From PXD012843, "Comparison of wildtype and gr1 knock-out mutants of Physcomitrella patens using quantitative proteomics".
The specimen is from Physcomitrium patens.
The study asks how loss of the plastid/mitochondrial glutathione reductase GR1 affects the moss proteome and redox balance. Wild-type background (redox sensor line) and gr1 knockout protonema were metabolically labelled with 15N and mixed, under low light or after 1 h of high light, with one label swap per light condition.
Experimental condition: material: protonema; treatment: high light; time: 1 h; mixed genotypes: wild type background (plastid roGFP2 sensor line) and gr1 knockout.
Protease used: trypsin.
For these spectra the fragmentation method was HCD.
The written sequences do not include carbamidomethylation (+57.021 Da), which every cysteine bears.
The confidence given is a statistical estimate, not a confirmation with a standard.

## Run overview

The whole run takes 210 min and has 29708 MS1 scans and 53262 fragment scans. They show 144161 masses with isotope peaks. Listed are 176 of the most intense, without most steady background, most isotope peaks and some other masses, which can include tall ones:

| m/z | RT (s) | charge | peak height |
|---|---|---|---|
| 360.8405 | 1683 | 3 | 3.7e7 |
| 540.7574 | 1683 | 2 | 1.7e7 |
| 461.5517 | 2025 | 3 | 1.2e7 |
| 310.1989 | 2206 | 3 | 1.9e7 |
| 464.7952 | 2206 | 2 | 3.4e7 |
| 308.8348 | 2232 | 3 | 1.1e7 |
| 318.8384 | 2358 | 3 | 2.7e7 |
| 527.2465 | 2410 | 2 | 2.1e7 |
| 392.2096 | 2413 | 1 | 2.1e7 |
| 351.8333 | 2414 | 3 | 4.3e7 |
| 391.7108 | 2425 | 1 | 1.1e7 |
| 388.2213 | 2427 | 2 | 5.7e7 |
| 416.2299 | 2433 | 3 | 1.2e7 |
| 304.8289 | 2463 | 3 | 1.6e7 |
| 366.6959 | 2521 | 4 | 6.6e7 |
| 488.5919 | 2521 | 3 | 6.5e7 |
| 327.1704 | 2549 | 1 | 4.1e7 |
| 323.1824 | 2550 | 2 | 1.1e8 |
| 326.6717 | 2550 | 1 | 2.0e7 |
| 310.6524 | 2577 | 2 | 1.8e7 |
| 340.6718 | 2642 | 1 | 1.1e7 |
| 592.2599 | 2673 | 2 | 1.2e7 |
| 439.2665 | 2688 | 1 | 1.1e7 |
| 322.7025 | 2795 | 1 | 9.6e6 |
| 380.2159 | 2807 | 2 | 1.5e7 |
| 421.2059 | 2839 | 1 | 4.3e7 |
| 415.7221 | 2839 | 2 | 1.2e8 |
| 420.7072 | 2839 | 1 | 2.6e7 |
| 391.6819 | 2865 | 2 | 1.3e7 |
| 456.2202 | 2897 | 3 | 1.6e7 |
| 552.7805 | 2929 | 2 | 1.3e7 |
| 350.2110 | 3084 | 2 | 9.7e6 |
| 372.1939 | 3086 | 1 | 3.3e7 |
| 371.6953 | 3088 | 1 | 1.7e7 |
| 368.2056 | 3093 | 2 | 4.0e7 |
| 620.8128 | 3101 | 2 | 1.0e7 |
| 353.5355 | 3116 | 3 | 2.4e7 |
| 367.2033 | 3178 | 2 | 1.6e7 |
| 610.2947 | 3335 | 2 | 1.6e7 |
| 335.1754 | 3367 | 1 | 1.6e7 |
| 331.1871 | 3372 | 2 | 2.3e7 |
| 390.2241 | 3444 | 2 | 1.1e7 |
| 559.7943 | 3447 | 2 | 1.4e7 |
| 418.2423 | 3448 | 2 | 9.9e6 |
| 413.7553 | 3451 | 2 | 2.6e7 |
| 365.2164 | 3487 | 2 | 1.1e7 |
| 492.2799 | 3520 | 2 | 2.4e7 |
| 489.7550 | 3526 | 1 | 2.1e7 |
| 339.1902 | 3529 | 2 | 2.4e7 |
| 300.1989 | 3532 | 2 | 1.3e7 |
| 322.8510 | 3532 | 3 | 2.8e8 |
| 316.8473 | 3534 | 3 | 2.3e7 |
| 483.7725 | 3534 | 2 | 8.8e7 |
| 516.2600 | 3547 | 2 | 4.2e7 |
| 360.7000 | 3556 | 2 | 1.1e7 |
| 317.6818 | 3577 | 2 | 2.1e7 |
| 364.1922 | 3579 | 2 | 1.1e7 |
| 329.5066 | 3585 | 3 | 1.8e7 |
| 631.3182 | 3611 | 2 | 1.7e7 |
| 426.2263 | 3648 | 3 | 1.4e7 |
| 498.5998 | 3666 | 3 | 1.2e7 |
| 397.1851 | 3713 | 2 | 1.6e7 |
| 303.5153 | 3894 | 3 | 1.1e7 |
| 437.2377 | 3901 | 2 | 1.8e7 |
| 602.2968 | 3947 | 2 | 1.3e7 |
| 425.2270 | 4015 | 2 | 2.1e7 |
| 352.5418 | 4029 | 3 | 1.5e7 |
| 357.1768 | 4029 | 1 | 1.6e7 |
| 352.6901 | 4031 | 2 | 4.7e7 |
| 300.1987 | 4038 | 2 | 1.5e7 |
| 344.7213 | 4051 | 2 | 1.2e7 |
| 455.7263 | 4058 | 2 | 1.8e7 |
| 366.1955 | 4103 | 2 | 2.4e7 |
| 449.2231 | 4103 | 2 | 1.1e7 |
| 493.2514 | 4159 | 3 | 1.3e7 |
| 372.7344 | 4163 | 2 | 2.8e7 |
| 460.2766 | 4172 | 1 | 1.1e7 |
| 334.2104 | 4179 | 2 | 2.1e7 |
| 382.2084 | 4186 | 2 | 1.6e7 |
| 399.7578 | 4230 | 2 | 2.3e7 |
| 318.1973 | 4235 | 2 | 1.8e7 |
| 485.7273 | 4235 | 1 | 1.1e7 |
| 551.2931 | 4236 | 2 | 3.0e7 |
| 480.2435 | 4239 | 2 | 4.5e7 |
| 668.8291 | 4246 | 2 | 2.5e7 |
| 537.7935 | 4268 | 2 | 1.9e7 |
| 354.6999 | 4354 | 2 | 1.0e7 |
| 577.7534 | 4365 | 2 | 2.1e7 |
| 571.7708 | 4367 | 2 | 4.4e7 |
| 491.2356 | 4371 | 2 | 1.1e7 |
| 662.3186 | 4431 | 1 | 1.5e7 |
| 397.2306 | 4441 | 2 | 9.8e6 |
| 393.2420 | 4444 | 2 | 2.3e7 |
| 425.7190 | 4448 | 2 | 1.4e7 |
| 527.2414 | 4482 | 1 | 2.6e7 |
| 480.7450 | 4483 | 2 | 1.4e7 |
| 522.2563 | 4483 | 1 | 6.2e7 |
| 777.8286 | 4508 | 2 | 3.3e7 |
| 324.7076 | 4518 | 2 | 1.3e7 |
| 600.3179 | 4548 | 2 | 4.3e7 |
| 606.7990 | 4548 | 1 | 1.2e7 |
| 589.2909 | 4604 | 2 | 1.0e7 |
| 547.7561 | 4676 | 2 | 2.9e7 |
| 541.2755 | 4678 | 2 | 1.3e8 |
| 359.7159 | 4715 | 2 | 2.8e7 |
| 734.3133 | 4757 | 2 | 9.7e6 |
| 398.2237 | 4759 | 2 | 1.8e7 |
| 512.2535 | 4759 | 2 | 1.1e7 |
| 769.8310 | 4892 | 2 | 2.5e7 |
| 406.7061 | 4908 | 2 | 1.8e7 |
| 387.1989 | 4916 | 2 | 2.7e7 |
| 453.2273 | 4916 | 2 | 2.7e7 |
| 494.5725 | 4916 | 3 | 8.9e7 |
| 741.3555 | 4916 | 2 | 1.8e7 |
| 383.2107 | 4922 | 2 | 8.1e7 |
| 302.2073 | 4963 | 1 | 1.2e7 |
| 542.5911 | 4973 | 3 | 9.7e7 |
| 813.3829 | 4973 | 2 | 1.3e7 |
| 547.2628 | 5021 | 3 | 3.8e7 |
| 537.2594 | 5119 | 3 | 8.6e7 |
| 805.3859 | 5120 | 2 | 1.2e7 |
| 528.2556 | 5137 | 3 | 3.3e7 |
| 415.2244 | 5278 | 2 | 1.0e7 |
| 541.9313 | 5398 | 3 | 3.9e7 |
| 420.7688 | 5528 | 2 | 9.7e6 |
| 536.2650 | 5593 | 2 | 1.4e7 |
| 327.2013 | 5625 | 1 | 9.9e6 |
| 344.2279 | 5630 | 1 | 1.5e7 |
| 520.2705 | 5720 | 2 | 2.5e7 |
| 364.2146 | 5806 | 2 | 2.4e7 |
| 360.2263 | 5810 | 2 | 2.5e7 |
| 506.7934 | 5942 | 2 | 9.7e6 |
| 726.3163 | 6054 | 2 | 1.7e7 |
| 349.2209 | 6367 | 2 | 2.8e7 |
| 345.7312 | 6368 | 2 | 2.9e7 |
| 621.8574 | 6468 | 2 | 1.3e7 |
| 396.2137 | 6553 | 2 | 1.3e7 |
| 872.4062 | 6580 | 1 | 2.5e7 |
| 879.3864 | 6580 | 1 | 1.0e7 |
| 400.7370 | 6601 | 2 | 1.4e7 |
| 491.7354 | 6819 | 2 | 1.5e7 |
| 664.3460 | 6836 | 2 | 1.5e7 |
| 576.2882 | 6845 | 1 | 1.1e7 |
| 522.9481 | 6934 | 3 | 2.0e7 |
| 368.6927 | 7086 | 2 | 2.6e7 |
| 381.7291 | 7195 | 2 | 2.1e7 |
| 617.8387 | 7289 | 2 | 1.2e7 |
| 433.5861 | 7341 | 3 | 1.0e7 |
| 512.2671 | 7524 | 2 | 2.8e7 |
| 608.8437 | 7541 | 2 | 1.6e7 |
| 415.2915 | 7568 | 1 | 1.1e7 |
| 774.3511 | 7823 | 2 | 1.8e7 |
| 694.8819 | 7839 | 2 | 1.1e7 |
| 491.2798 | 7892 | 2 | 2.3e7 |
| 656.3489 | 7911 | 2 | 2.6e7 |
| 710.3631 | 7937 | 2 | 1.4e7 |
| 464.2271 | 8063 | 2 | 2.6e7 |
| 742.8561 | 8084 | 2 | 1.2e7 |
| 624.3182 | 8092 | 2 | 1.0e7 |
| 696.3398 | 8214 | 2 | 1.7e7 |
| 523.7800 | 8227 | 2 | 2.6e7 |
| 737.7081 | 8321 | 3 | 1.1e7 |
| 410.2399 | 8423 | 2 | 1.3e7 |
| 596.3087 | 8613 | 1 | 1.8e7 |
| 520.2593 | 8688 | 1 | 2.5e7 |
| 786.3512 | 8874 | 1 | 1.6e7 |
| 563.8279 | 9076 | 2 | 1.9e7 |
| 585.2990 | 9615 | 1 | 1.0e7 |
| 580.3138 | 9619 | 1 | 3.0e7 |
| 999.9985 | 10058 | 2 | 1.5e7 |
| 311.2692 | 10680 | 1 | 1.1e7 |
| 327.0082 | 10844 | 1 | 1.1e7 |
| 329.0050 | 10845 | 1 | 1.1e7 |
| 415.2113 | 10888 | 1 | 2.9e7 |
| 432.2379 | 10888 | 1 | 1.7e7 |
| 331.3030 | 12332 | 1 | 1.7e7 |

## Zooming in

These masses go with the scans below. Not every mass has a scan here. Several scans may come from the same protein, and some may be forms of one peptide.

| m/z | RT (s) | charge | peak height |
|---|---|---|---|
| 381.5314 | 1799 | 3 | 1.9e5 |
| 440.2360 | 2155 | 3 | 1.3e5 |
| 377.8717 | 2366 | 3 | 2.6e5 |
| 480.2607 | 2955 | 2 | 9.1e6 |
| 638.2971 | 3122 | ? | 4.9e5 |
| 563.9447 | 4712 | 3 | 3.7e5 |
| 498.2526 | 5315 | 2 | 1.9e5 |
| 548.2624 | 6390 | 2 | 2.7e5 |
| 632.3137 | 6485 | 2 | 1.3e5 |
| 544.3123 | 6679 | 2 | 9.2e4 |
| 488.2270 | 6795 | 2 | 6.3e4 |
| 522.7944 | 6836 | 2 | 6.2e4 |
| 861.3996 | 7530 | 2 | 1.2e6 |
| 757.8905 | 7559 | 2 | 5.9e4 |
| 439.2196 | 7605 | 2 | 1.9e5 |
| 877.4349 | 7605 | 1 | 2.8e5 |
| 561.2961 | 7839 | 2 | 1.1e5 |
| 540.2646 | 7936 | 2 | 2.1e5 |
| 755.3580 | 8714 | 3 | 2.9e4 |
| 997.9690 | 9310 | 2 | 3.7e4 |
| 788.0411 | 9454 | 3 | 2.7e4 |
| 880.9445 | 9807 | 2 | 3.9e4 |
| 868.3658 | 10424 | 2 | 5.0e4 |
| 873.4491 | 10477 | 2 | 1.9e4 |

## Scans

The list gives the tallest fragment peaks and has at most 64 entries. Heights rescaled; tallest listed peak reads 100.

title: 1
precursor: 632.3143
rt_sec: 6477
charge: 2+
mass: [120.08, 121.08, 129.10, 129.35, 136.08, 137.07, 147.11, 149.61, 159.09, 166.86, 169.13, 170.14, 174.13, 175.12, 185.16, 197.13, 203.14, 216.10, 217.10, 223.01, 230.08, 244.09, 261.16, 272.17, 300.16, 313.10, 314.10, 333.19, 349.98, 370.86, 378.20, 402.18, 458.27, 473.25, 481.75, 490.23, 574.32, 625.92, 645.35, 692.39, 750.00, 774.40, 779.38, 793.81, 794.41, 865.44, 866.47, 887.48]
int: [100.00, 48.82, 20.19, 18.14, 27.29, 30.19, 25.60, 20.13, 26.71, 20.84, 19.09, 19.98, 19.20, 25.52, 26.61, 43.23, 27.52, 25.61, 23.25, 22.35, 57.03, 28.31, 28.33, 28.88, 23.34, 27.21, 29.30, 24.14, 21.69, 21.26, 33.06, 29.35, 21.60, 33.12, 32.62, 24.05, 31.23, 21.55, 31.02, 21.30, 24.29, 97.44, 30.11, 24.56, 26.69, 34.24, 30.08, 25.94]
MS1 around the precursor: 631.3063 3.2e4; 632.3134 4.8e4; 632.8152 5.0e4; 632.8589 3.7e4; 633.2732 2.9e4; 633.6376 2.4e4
Suggested sequence: GGDFLEAPVSGSK, probability 99%
Interpreted peaks:
120.08 imm(F)
129.10 y1-H2O
147.11 y1
230.08 b3
378.20 y4
490.23 b5
574.32 y6
645.35 y7
774.40 y8
887.48 y9

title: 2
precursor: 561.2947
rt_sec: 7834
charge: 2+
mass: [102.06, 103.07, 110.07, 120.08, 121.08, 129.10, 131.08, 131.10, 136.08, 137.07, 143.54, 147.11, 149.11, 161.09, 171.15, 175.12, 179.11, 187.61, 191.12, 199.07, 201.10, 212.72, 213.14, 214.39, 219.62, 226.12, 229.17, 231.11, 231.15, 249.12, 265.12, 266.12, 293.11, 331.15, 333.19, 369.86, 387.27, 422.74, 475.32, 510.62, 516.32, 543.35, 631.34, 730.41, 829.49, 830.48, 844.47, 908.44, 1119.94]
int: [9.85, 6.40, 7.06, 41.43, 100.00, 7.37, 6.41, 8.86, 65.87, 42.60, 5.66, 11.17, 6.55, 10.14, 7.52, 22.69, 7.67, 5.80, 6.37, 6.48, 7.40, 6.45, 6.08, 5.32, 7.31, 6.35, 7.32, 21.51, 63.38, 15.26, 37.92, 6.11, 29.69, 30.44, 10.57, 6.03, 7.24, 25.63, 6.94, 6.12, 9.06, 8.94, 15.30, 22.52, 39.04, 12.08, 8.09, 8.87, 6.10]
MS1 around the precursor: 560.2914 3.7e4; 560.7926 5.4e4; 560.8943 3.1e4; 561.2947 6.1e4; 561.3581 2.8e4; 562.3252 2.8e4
Suggested sequence: YEVVDDIIR, probability 90%
Interpreted peaks:
102.06 imm(E)
136.08 imm(Y)
175.12 y1
265.12 a2
293.11 b2
516.32 y4
631.34 y5
730.41 y6
829.49 y7

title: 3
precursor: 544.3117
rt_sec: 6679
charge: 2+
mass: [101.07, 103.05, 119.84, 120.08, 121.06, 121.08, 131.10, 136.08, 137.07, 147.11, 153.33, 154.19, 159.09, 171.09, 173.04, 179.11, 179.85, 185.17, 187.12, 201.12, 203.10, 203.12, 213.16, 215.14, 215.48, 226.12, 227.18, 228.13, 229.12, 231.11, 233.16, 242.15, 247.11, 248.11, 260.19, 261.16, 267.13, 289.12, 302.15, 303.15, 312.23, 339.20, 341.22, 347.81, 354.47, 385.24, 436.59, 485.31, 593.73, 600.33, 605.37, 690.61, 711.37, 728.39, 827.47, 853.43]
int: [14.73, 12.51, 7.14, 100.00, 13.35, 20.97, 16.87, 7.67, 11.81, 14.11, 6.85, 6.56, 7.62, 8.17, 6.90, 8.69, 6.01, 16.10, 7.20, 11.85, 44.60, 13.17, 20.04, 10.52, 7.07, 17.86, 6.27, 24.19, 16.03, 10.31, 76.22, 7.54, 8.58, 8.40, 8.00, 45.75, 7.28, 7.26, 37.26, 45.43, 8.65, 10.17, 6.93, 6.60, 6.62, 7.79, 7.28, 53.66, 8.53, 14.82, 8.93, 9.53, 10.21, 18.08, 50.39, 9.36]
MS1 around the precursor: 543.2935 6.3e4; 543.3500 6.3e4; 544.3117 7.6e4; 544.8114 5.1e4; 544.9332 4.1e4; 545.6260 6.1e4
Suggested sequence: FLVQDPQIK, probability 99%
Interpreted peaks:
101.07 imm(Q)
120.08 imm(F)
147.11 y1
185.17 int LV-CO
213.16 int LV
226.12 int PQ
228.13 int VQ
233.16 a2
242.15 int QI
260.19 y2
261.16 b2
339.20 int PQI
341.22 int LVQ
485.31 y4
600.33 y5
711.37 y6-NH3
728.39 y6
827.47 y7

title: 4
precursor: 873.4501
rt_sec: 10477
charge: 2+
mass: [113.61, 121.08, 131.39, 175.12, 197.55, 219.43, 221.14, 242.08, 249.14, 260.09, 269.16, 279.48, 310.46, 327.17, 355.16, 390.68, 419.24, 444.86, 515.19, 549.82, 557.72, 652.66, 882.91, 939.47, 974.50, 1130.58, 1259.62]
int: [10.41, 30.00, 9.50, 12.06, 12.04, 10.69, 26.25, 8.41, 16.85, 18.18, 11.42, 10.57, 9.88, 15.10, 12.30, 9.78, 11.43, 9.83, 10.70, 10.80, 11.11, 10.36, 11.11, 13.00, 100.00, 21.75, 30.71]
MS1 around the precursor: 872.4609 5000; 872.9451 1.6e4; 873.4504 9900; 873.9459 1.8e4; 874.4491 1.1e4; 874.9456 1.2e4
Suggested sequence: GDSLIEGVPETLDMLR via the M+1 peak, probability 90%
Interpreted peaks:
175.12 y1
242.08 b3-H2O
260.09 b3
355.16 b4-H2O
419.24 y3
974.50 y8
1130.58 y10
1259.62 y11

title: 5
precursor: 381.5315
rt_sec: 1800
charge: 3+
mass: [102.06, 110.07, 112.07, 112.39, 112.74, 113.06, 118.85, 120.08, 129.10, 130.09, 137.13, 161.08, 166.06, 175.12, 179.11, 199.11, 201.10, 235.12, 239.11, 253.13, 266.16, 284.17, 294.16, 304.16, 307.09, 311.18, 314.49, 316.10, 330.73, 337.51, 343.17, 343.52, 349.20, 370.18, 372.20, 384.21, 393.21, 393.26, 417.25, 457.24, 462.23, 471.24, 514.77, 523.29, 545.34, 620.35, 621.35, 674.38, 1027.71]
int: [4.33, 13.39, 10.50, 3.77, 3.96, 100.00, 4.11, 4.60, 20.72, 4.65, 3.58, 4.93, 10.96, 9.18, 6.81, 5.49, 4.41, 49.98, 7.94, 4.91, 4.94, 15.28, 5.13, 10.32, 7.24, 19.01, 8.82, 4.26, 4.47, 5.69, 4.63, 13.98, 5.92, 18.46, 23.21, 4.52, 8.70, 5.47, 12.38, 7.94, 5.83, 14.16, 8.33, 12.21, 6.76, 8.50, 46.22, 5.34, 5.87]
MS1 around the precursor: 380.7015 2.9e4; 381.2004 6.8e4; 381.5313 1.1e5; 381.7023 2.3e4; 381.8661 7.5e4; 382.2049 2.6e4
Suggested sequence: NPEQEKLER, probability 90%
Interpreted peaks:
102.06 imm(E)
175.12 y1
304.16 y2
343.52 y8+++
393.21 y6-NH3++
417.25 y3
457.24 y7-H2O++
514.77 y8++
545.34 y4
674.38 y5

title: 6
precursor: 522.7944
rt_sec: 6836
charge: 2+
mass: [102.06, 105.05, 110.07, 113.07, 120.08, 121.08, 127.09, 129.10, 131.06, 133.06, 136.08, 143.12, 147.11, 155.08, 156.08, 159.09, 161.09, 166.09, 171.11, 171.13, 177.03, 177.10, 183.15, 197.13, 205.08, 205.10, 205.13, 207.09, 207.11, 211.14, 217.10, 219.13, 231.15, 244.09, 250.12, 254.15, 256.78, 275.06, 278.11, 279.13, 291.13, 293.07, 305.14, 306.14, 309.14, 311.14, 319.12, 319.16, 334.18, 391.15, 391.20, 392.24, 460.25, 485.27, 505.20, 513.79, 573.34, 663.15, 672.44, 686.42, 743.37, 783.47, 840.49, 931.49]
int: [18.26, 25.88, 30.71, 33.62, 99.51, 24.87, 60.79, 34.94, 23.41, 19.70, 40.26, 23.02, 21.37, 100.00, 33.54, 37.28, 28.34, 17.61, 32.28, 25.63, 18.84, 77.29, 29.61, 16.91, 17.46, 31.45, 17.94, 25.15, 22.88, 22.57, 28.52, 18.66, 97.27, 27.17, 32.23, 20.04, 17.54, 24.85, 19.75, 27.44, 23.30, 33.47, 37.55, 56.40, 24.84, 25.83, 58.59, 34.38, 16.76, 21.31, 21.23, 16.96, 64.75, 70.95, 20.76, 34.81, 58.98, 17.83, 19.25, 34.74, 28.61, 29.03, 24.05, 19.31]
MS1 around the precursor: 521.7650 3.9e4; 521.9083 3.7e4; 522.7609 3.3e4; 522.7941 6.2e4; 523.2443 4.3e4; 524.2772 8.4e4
Suggested sequence: GFGPLLGGQAK, probability 90%
Interpreted peaks:
120.08 imm(F)
129.10 y1-H2O
147.11 y1
177.10 a2
205.10 b2
392.24 y8++
460.25 y5
513.79 precursor-H2O++
573.34 y6
686.42 y7
783.47 y8
840.49 y9

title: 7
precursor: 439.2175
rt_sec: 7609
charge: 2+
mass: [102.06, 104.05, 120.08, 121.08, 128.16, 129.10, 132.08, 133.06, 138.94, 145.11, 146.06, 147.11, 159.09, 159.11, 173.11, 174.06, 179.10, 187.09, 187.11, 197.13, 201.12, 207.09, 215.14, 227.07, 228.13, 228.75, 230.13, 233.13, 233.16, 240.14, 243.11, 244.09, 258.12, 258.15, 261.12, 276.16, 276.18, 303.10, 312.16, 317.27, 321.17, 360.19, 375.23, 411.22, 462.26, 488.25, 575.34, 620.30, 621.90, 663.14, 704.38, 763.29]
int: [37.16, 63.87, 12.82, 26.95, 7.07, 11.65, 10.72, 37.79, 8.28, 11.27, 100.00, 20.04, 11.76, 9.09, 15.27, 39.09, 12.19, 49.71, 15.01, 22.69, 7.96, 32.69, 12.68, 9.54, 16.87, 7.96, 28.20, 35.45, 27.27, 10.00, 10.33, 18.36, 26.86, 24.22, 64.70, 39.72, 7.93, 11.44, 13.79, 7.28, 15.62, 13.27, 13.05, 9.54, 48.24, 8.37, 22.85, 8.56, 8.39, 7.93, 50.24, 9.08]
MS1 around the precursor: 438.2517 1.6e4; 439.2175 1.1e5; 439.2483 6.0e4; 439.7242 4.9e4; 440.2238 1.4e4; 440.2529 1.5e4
Suggested sequence: [+42.0106]-MELSVEK, probability 90%
Interpreted peaks:
102.06 imm(E)
104.05 imm(M)
129.10 y1-H2O
146.06 a1
147.11 y1
174.06 b1
258.15 y2-H2O
276.16 y2
303.10 b2
375.23 y3
462.26 y4
575.34 y5
704.38 y6

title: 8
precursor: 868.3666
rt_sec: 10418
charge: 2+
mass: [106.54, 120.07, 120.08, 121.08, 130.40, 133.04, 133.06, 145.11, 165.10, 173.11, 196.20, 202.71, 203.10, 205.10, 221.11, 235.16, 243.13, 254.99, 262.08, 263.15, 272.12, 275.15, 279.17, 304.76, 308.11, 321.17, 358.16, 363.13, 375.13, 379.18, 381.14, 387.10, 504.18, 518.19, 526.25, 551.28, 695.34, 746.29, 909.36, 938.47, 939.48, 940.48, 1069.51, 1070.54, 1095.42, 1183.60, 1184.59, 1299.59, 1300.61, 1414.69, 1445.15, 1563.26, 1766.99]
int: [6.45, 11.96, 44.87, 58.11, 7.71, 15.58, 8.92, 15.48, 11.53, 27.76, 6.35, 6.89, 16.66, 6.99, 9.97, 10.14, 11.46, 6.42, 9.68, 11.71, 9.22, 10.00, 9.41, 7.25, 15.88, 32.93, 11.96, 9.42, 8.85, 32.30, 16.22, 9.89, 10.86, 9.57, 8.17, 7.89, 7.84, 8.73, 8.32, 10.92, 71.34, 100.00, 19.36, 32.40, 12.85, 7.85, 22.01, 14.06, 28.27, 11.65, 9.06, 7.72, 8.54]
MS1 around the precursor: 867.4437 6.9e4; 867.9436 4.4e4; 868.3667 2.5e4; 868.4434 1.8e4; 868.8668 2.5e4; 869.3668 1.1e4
Suggested sequence: LEDCVEYADIFCTT, probability 99%
Interpreted peaks:
120.07 y1
120.08 imm(F)
133.04 imm(C(cam))
203.10 y2-H2O
221.11 y2
243.13 b2
358.16 b3
363.13 y3-H2O
381.14 y3
518.19 b4
746.29 b6
909.36 b7
1095.42 b9

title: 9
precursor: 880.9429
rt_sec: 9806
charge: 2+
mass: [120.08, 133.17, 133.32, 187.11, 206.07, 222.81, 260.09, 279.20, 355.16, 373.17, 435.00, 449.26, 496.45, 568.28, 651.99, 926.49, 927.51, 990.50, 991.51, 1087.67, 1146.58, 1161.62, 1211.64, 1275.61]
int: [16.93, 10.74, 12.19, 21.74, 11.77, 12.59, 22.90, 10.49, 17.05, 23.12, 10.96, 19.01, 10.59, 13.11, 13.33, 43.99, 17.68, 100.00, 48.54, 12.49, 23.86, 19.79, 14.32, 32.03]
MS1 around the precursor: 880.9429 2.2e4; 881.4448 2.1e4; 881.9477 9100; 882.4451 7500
Suggested sequence: GDSLIEGVPETLDM[+15.9949]LR, probability 90%
Interpreted peaks:
260.09 b3
355.16 b4-H2O
373.17 b4
926.49 y8-CH4SO
990.50 y8
1146.58 y10
1275.61 y11

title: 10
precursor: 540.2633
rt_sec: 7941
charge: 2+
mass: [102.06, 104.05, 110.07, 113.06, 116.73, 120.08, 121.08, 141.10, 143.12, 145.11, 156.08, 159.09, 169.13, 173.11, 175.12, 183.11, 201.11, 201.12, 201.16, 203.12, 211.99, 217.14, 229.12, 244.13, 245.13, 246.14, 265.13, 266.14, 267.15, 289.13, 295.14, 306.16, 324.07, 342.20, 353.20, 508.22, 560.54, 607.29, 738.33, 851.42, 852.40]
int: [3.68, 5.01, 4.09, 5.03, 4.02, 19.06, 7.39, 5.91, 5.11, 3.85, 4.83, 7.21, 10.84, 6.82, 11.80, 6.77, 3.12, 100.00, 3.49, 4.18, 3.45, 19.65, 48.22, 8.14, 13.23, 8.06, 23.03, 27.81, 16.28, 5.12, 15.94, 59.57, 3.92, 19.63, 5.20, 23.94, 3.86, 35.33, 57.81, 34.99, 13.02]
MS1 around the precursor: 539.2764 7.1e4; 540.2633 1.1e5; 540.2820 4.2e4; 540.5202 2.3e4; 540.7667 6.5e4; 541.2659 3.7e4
Suggested sequence: DIIMVSDMR, probability 99%
Interpreted peaks:
104.05 imm(M)
175.12 y1
201.12 a2
217.14 int IM-CO
229.12 b2
245.13 int IM
289.13 y2-NH3
295.14 y5-H2O++
306.16 y2
342.20 b3
508.22 y4
607.29 y5
738.33 y6
851.42 y7

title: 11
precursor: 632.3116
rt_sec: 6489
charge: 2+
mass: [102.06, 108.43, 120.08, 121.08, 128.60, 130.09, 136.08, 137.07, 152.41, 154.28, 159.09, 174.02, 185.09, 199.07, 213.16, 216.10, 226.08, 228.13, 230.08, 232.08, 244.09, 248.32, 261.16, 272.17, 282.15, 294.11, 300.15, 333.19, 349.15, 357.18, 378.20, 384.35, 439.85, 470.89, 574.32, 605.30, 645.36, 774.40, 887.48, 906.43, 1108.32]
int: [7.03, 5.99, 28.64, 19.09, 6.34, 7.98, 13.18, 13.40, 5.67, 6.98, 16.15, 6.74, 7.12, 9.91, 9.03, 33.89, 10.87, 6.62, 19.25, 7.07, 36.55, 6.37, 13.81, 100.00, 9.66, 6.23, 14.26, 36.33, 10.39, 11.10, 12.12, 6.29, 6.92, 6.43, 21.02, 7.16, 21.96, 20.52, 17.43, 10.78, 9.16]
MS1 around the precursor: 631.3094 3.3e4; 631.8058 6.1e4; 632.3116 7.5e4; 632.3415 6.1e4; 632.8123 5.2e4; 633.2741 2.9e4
Same precursor as scan 1 and at about the same time. Recurring here: that scan's b3, y4, y6, y7, y8 and y9.
Suggested sequence: GGDFLEAPVSGSK, probability 90%
Interpreted peaks:
102.06 imm(E)
120.08 imm(F)
130.09 y1-NH3
230.08 b3
378.20 y4
574.32 y6
645.36 y7
774.40 y8
887.48 y9

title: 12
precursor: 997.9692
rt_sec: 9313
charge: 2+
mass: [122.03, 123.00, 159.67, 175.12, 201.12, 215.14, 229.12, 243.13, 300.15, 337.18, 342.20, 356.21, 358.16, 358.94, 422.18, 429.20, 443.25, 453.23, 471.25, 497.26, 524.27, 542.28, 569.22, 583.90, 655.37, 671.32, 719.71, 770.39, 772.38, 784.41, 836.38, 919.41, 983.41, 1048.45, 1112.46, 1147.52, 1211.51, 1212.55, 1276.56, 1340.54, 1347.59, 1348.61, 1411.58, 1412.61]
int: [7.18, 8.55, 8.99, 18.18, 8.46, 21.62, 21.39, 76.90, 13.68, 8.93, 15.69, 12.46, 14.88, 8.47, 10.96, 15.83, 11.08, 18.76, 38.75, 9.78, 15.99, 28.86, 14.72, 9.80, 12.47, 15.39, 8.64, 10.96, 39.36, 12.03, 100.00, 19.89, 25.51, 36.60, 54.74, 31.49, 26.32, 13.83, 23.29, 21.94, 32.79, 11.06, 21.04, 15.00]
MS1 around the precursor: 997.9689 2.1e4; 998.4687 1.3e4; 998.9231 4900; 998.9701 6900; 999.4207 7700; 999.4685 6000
Suggested sequence: LELDLAEVEM[+15.9949]PGLM[+15.9949]SCR, probability 99%
Interpreted peaks:
175.12 y1
215.14 a2
229.12 int LD
243.13 b2
300.15 int DLA
342.20 int LDL
356.21 b3
358.16 int ELD
422.18 y3
429.20 int DLAE
443.25 a4
453.23 b4-H2O
471.25 b4
569.22 y4
655.37 b6
772.38 y7-CH4SO
784.41 b7
836.38 y7
919.41 y8-CH4SO
983.41 y8
1048.45 y9-CH4SO
1112.46 y9
1147.52 y10-CH4SO
1211.51 y10
1276.56 y11-CH4SO
1340.54 y11
1411.58 y12

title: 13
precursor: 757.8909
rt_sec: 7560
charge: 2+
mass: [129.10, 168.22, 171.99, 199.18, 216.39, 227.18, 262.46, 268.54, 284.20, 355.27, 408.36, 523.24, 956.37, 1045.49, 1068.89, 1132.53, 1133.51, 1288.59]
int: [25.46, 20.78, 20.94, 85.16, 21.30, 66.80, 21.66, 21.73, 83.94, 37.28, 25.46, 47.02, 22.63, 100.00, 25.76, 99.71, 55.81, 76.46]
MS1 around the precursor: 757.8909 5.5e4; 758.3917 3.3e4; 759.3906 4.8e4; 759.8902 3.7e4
Suggested sequence: LLGVSPDASEEEIR, probability 90%
Interpreted peaks:
199.18 a2
227.18 b2
284.20 b3
523.24 y9++
1045.49 y9
1132.53 y10
1288.59 y12

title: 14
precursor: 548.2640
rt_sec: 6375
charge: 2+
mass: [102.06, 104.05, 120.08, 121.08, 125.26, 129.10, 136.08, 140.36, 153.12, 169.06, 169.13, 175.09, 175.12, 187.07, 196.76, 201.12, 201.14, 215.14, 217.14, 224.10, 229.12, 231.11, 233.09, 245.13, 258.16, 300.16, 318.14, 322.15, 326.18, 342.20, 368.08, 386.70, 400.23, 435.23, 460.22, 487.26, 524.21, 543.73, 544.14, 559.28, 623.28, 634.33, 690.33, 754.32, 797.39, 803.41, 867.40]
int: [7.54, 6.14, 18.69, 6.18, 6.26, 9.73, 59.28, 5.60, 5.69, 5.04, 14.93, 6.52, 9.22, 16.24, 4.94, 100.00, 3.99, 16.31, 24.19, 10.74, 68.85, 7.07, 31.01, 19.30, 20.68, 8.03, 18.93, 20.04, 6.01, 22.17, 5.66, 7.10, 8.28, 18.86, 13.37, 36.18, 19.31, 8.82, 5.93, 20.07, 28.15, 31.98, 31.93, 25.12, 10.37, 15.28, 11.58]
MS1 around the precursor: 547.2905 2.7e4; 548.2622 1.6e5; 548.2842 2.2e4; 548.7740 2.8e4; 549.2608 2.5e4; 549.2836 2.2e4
Compared with scan 10, this peptide measures about 16.00 Da heavier. The peaks in common include that scan's b2, b3 and y1. Moved by the same mass: that scan's y2 to 322.15, y4 to 524.21, y5 to 623.28, y6 to 754.32, y7 to 867.40.
Suggested sequence: DIIMVSDM[+15.9949]R, probability 99%
Interpreted peaks:
104.05 imm(M)
175.12 y1
201.12 a2
229.12 b2
258.16 y2-CH4SO
322.15 y2
342.20 b3
460.22 y4-CH4SO
524.21 y4
559.28 y5-CH4SO
623.28 y5
690.33 y6-CH4SO
754.32 y6
803.41 y7-CH4SO
867.40 y7

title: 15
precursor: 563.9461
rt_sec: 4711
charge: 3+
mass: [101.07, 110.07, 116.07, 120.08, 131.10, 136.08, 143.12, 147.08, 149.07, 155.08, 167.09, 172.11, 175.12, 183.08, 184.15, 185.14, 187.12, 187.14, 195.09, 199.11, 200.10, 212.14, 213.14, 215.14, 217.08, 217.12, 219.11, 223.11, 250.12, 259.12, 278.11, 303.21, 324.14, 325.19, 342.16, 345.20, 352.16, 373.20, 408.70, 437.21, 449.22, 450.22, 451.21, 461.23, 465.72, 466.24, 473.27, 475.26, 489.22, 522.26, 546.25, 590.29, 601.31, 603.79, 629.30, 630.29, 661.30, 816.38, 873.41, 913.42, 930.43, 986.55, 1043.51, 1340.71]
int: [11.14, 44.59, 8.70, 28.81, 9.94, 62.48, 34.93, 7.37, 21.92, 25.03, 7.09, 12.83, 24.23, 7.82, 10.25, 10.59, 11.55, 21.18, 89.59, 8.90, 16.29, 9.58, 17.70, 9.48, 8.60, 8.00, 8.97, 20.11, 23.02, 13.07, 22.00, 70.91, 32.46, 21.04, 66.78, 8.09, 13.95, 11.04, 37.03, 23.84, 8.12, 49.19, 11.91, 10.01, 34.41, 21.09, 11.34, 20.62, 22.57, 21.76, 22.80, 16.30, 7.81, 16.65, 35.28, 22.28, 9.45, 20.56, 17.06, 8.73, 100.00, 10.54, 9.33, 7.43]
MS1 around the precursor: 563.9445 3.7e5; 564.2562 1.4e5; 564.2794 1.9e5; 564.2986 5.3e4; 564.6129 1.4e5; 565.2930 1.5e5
Suggested sequence: QAGINYIGGPEDGDKR, probability 95%; or QAGINYLGGPEDGDKR, probability 5%
The I/L forms fit the peaks equally well.
Interpreted peaks (first sequence):
101.07 a1
136.08 imm(Y)
155.08 int GP
172.11 a2
175.12 y1
183.08 b2-NH3
200.10 b2
250.12 int NY-CO
278.11 int NY
303.21 y2
325.19 int IGGP
408.70 y7++
437.21 y8++
465.72 y9++
466.24 b5-H2O
475.26 y4
522.26 y10++
590.29 y5
603.79 y11++
629.30 b6-H2O
630.29 b6-NH3
816.38 y7
873.41 y8
930.43 y9
1043.51 y10

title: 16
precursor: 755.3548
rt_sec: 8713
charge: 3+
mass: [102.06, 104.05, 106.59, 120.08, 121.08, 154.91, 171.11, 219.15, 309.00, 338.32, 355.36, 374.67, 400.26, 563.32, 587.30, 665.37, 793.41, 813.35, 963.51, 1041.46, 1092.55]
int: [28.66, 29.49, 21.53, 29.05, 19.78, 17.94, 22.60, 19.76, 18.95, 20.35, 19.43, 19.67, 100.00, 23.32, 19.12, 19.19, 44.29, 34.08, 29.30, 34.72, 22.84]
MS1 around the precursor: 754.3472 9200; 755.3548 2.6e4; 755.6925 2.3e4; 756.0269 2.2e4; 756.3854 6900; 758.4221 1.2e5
Suggested sequence: IGHFDNEIDMEGLETYPGVK, probability 90%
Interpreted peaks:
102.06 imm(E)
104.05 imm(M)
120.08 imm(F)
171.11 b2
400.26 y4
563.32 y5
793.41 y7
813.35 b7
963.51 y9
1041.46 b9
1092.55 y10

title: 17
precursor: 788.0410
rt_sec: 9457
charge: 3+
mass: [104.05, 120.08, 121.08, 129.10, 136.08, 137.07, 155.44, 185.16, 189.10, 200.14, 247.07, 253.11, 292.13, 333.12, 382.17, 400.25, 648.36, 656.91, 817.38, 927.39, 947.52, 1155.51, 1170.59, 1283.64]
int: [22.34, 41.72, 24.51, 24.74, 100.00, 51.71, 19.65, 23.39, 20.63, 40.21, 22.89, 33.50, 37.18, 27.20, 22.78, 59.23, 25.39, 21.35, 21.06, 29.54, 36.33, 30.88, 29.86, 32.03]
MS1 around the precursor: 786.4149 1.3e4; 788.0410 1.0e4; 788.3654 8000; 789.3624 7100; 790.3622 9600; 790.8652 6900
Suggested sequence: NIGHFDNEIDMEGLETFPGVK, probability 90%
Interpreted peaks:
104.05 imm(M)
120.08 imm(F)
129.10 y1-H2O
200.14 a2
400.25 y4
648.36 y6
927.39 b8
947.52 y9
1155.51 b10

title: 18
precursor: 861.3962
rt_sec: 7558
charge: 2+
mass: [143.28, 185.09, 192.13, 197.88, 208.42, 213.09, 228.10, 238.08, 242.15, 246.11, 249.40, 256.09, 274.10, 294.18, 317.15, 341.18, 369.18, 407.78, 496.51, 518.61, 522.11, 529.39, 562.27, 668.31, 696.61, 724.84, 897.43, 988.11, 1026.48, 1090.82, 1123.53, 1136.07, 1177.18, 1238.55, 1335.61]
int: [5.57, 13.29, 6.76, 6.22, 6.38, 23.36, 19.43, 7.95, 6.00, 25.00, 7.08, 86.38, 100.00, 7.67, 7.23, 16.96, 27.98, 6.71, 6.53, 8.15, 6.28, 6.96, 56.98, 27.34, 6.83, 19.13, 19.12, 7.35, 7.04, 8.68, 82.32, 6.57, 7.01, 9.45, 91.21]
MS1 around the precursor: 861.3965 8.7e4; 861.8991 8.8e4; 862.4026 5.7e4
Suggested sequence: DGTLPDPESTTNAEFK, probability 90%
Interpreted peaks:
185.09 int PD-CO
213.09 int PD
246.11 a3
256.09 b3-H2O
274.10 b3
294.18 y2
317.15 int TTN
369.18 b4-H2O
562.27 y10++
668.31 y12++
724.84 y13++
897.43 y8
1026.48 y9
1123.53 y10
1238.55 y11
1335.61 y12

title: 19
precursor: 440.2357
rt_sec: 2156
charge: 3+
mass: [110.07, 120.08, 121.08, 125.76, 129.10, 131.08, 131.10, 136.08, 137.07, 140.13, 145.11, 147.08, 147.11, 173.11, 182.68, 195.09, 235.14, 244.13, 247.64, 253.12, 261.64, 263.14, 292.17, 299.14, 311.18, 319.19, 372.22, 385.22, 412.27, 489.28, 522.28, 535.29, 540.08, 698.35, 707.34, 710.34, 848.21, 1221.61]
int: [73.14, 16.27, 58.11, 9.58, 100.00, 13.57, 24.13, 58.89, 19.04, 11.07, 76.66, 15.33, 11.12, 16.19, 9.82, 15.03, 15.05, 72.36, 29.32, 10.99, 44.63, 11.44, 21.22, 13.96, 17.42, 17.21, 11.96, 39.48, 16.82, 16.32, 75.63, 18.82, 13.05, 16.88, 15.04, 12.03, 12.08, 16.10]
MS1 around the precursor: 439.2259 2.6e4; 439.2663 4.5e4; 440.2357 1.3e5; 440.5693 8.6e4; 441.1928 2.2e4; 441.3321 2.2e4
Suggested sequence: RVEHVYYKPQ, probability 99%
Interpreted peaks:
110.07 imm(H)
120.08 b2-NH3++
136.08 imm(Y)
147.08 y1
235.14 int VY-CO
244.13 y2
261.64 b4++
263.14 int VY
292.17 int YK
311.18 b5++
372.22 y3
385.22 b3
522.28 b4
535.29 y4
698.35 y5

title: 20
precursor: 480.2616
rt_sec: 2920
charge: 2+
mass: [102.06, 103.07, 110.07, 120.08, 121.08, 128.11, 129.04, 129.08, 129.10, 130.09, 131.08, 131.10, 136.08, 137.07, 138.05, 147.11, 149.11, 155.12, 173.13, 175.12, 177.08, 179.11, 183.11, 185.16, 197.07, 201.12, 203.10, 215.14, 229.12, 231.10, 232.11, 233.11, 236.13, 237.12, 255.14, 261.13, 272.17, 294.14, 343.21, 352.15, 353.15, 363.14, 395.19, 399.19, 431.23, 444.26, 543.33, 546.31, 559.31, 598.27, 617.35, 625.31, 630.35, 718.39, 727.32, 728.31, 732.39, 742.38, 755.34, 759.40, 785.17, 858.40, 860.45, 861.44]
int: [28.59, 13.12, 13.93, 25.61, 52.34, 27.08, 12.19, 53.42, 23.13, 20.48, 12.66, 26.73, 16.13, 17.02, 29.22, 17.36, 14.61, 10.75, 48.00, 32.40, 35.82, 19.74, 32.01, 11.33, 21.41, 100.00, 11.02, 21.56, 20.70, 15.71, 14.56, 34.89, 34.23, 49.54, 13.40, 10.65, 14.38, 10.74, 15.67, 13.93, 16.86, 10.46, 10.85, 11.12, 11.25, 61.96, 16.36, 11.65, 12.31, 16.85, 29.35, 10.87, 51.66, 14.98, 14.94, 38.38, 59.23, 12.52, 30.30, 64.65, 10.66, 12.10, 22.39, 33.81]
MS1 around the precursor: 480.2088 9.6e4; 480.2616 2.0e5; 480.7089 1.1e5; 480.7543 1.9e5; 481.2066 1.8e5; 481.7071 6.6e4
Suggested sequence: VTESVTAPR, probability 99%
Interpreted peaks:
102.06 imm(E)
173.13 a2
175.12 y1
183.11 b2-H2O
201.12 b2
255.14 y2-NH3
272.17 y2
343.21 y3
399.19 b4-H2O
444.26 y4
543.33 y5
630.35 y6
742.38 y7-NH3
759.40 y7
860.45 y8

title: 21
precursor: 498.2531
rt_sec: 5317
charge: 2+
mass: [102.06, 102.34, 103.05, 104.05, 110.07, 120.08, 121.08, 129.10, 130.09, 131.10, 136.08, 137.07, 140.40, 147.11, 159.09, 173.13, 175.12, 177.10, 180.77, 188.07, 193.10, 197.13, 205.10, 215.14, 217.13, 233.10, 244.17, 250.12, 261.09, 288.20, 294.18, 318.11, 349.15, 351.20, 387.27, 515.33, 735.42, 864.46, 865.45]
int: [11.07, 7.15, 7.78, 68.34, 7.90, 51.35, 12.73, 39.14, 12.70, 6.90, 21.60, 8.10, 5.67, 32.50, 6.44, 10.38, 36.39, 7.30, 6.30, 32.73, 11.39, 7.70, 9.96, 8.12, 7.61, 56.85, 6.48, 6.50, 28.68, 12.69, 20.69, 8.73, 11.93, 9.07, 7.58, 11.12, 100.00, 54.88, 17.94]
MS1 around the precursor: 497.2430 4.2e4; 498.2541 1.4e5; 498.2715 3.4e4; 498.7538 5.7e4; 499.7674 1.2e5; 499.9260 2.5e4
Suggested sequence: MEGYQVLR, probability 99%
Interpreted peaks:
102.06 imm(E)
104.05 imm(M)
136.08 imm(Y)
175.12 y1
233.10 a2
261.09 b2
288.20 y2
318.11 b3
387.27 y3
515.33 y4
735.42 y6
864.46 y7

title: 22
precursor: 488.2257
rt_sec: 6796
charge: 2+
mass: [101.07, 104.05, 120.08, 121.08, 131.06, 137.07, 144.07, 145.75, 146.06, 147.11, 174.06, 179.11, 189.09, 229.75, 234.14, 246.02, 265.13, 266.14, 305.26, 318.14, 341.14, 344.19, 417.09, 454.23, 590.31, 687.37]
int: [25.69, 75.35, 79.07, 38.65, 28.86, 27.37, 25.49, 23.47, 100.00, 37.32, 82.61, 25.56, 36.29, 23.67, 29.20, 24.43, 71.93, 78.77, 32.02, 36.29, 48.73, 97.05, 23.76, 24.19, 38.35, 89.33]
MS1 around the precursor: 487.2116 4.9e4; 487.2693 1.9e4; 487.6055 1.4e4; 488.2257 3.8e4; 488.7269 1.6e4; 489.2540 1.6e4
Suggested sequence: [+42.0106]-MDPDQLSK, probability 80%; or something else, probability 20%
Interpreted peaks:
101.07 imm(Q)
104.05 imm(M)
146.06 a1
147.11 y1
174.06 b1
234.14 y2
341.14 int PDQ
344.19 y6++
454.23 int PDQL
590.31 y5
687.37 y6

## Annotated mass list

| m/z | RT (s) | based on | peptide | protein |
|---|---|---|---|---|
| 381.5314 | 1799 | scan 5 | NPEQEKLER | Eukaryotic translation initiation factor 3 subunit C (A0A2K1KPT1) |
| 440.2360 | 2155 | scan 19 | RVEHVYYKPQ | Eukaryotic translation initiation factor 3 subunit C (A0A2K1KPT1) |
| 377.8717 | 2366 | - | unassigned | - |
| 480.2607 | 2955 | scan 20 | VTESVTAPR | Eukaryotic translation initiation factor 3 subunit C (A0A2K1KPT1) |
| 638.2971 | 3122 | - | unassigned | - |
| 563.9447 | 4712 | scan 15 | QAGINYIGGPEDGDKR | phosphoglycolate phosphatase (A9RXK5) |
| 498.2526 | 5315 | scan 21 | MEGYQVLR | Adenosylhomocysteinase (A9RPK9) |
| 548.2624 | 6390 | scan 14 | DIIMVSDM[+15.9949]R | Adenosylhomocysteinase (A9RPK9) |
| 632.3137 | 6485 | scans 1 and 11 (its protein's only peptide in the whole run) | GGDFLEAPVSGSK | Uncharacterized protein (A9U1X9) (rests on one peptide) |
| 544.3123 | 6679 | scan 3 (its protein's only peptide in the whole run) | FLVQDPQIK | Uncharacterized protein (A0A2K1J227) (rests on one peptide) |
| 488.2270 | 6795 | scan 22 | [+42.0106]-MDPDQLSK (uncertain) | NTF2-related export protein (A0A7I4D1G9), if the peptide is right |
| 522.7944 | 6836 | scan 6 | GFGPLLGGQAK | ornithine aminotransferase (A9SVW8) |
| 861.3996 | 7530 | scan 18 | DGTLPDPESTTNAEFK | Adenosylhomocysteinase (A9RPK9) |
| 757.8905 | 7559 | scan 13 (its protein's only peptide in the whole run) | LLGVSPDASEEEIR | Uncharacterized protein (A9TGC1) (rests on one peptide) |
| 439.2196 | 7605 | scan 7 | [+42.0106]-MELSVEK | Adenosylhomocysteinase (A9RPK9) |
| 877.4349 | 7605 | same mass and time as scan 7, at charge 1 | [+42.0106]-MELSVEK | Adenosylhomocysteinase (A9RPK9) |
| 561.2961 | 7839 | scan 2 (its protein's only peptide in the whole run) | YEVVDDIIR | DUF7906 domain-containing protein (A0A2K1KVZ3) (rests on one peptide) |
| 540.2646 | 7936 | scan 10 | DIIMVSDMR | Adenosylhomocysteinase (A9RPK9) |
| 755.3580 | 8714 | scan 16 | IGHFDNEIDMEGLETYPGVK | Adenosylhomocysteinase (A9RPK9) |
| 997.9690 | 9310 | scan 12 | LELDLAEVEM[+15.9949]PGLM[+15.9949]SCR | Adenosylhomocysteinase (A9RPK9) |
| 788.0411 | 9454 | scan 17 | NIGHFDNEIDMEGLETFPGVK | a variant or close relative of Adenosylhomocysteinase (A9RPK9) |
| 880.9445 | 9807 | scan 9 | GDSLIEGVPETLDM[+15.9949]LR | phosphoglycolate phosphatase (A9RXK5) |
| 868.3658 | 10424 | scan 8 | LEDCVEYADIFCTT | Adenosylhomocysteinase (A9RPK9) |
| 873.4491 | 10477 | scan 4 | GDSLIEGVPETLDMLR via the M+1 peak | phosphoglycolate phosphatase (A9RXK5) |

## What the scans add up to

- Scans 4, 9 and 15: 2 peptides of phosphoglycolate phosphatase (LOC112290966, A9RXK5). These scans cover residues 99-114 and 186-201 of its 369 residues.
- Scans 5, 19 and 20: 3 peptides of Eukaryotic translation initiation factor 3 subunit C (LOC112281649, A0A2K1KPT1). These scans cover residues 105-113, 420-429 and 610-618 of its 955 residues.
- Scans 7, 8, 10, 12, 14, 16, 17, 18 and 21: 8 peptides of Adenosylhomocysteinase (LOC112295965, A9RPK9) or of its close relatives.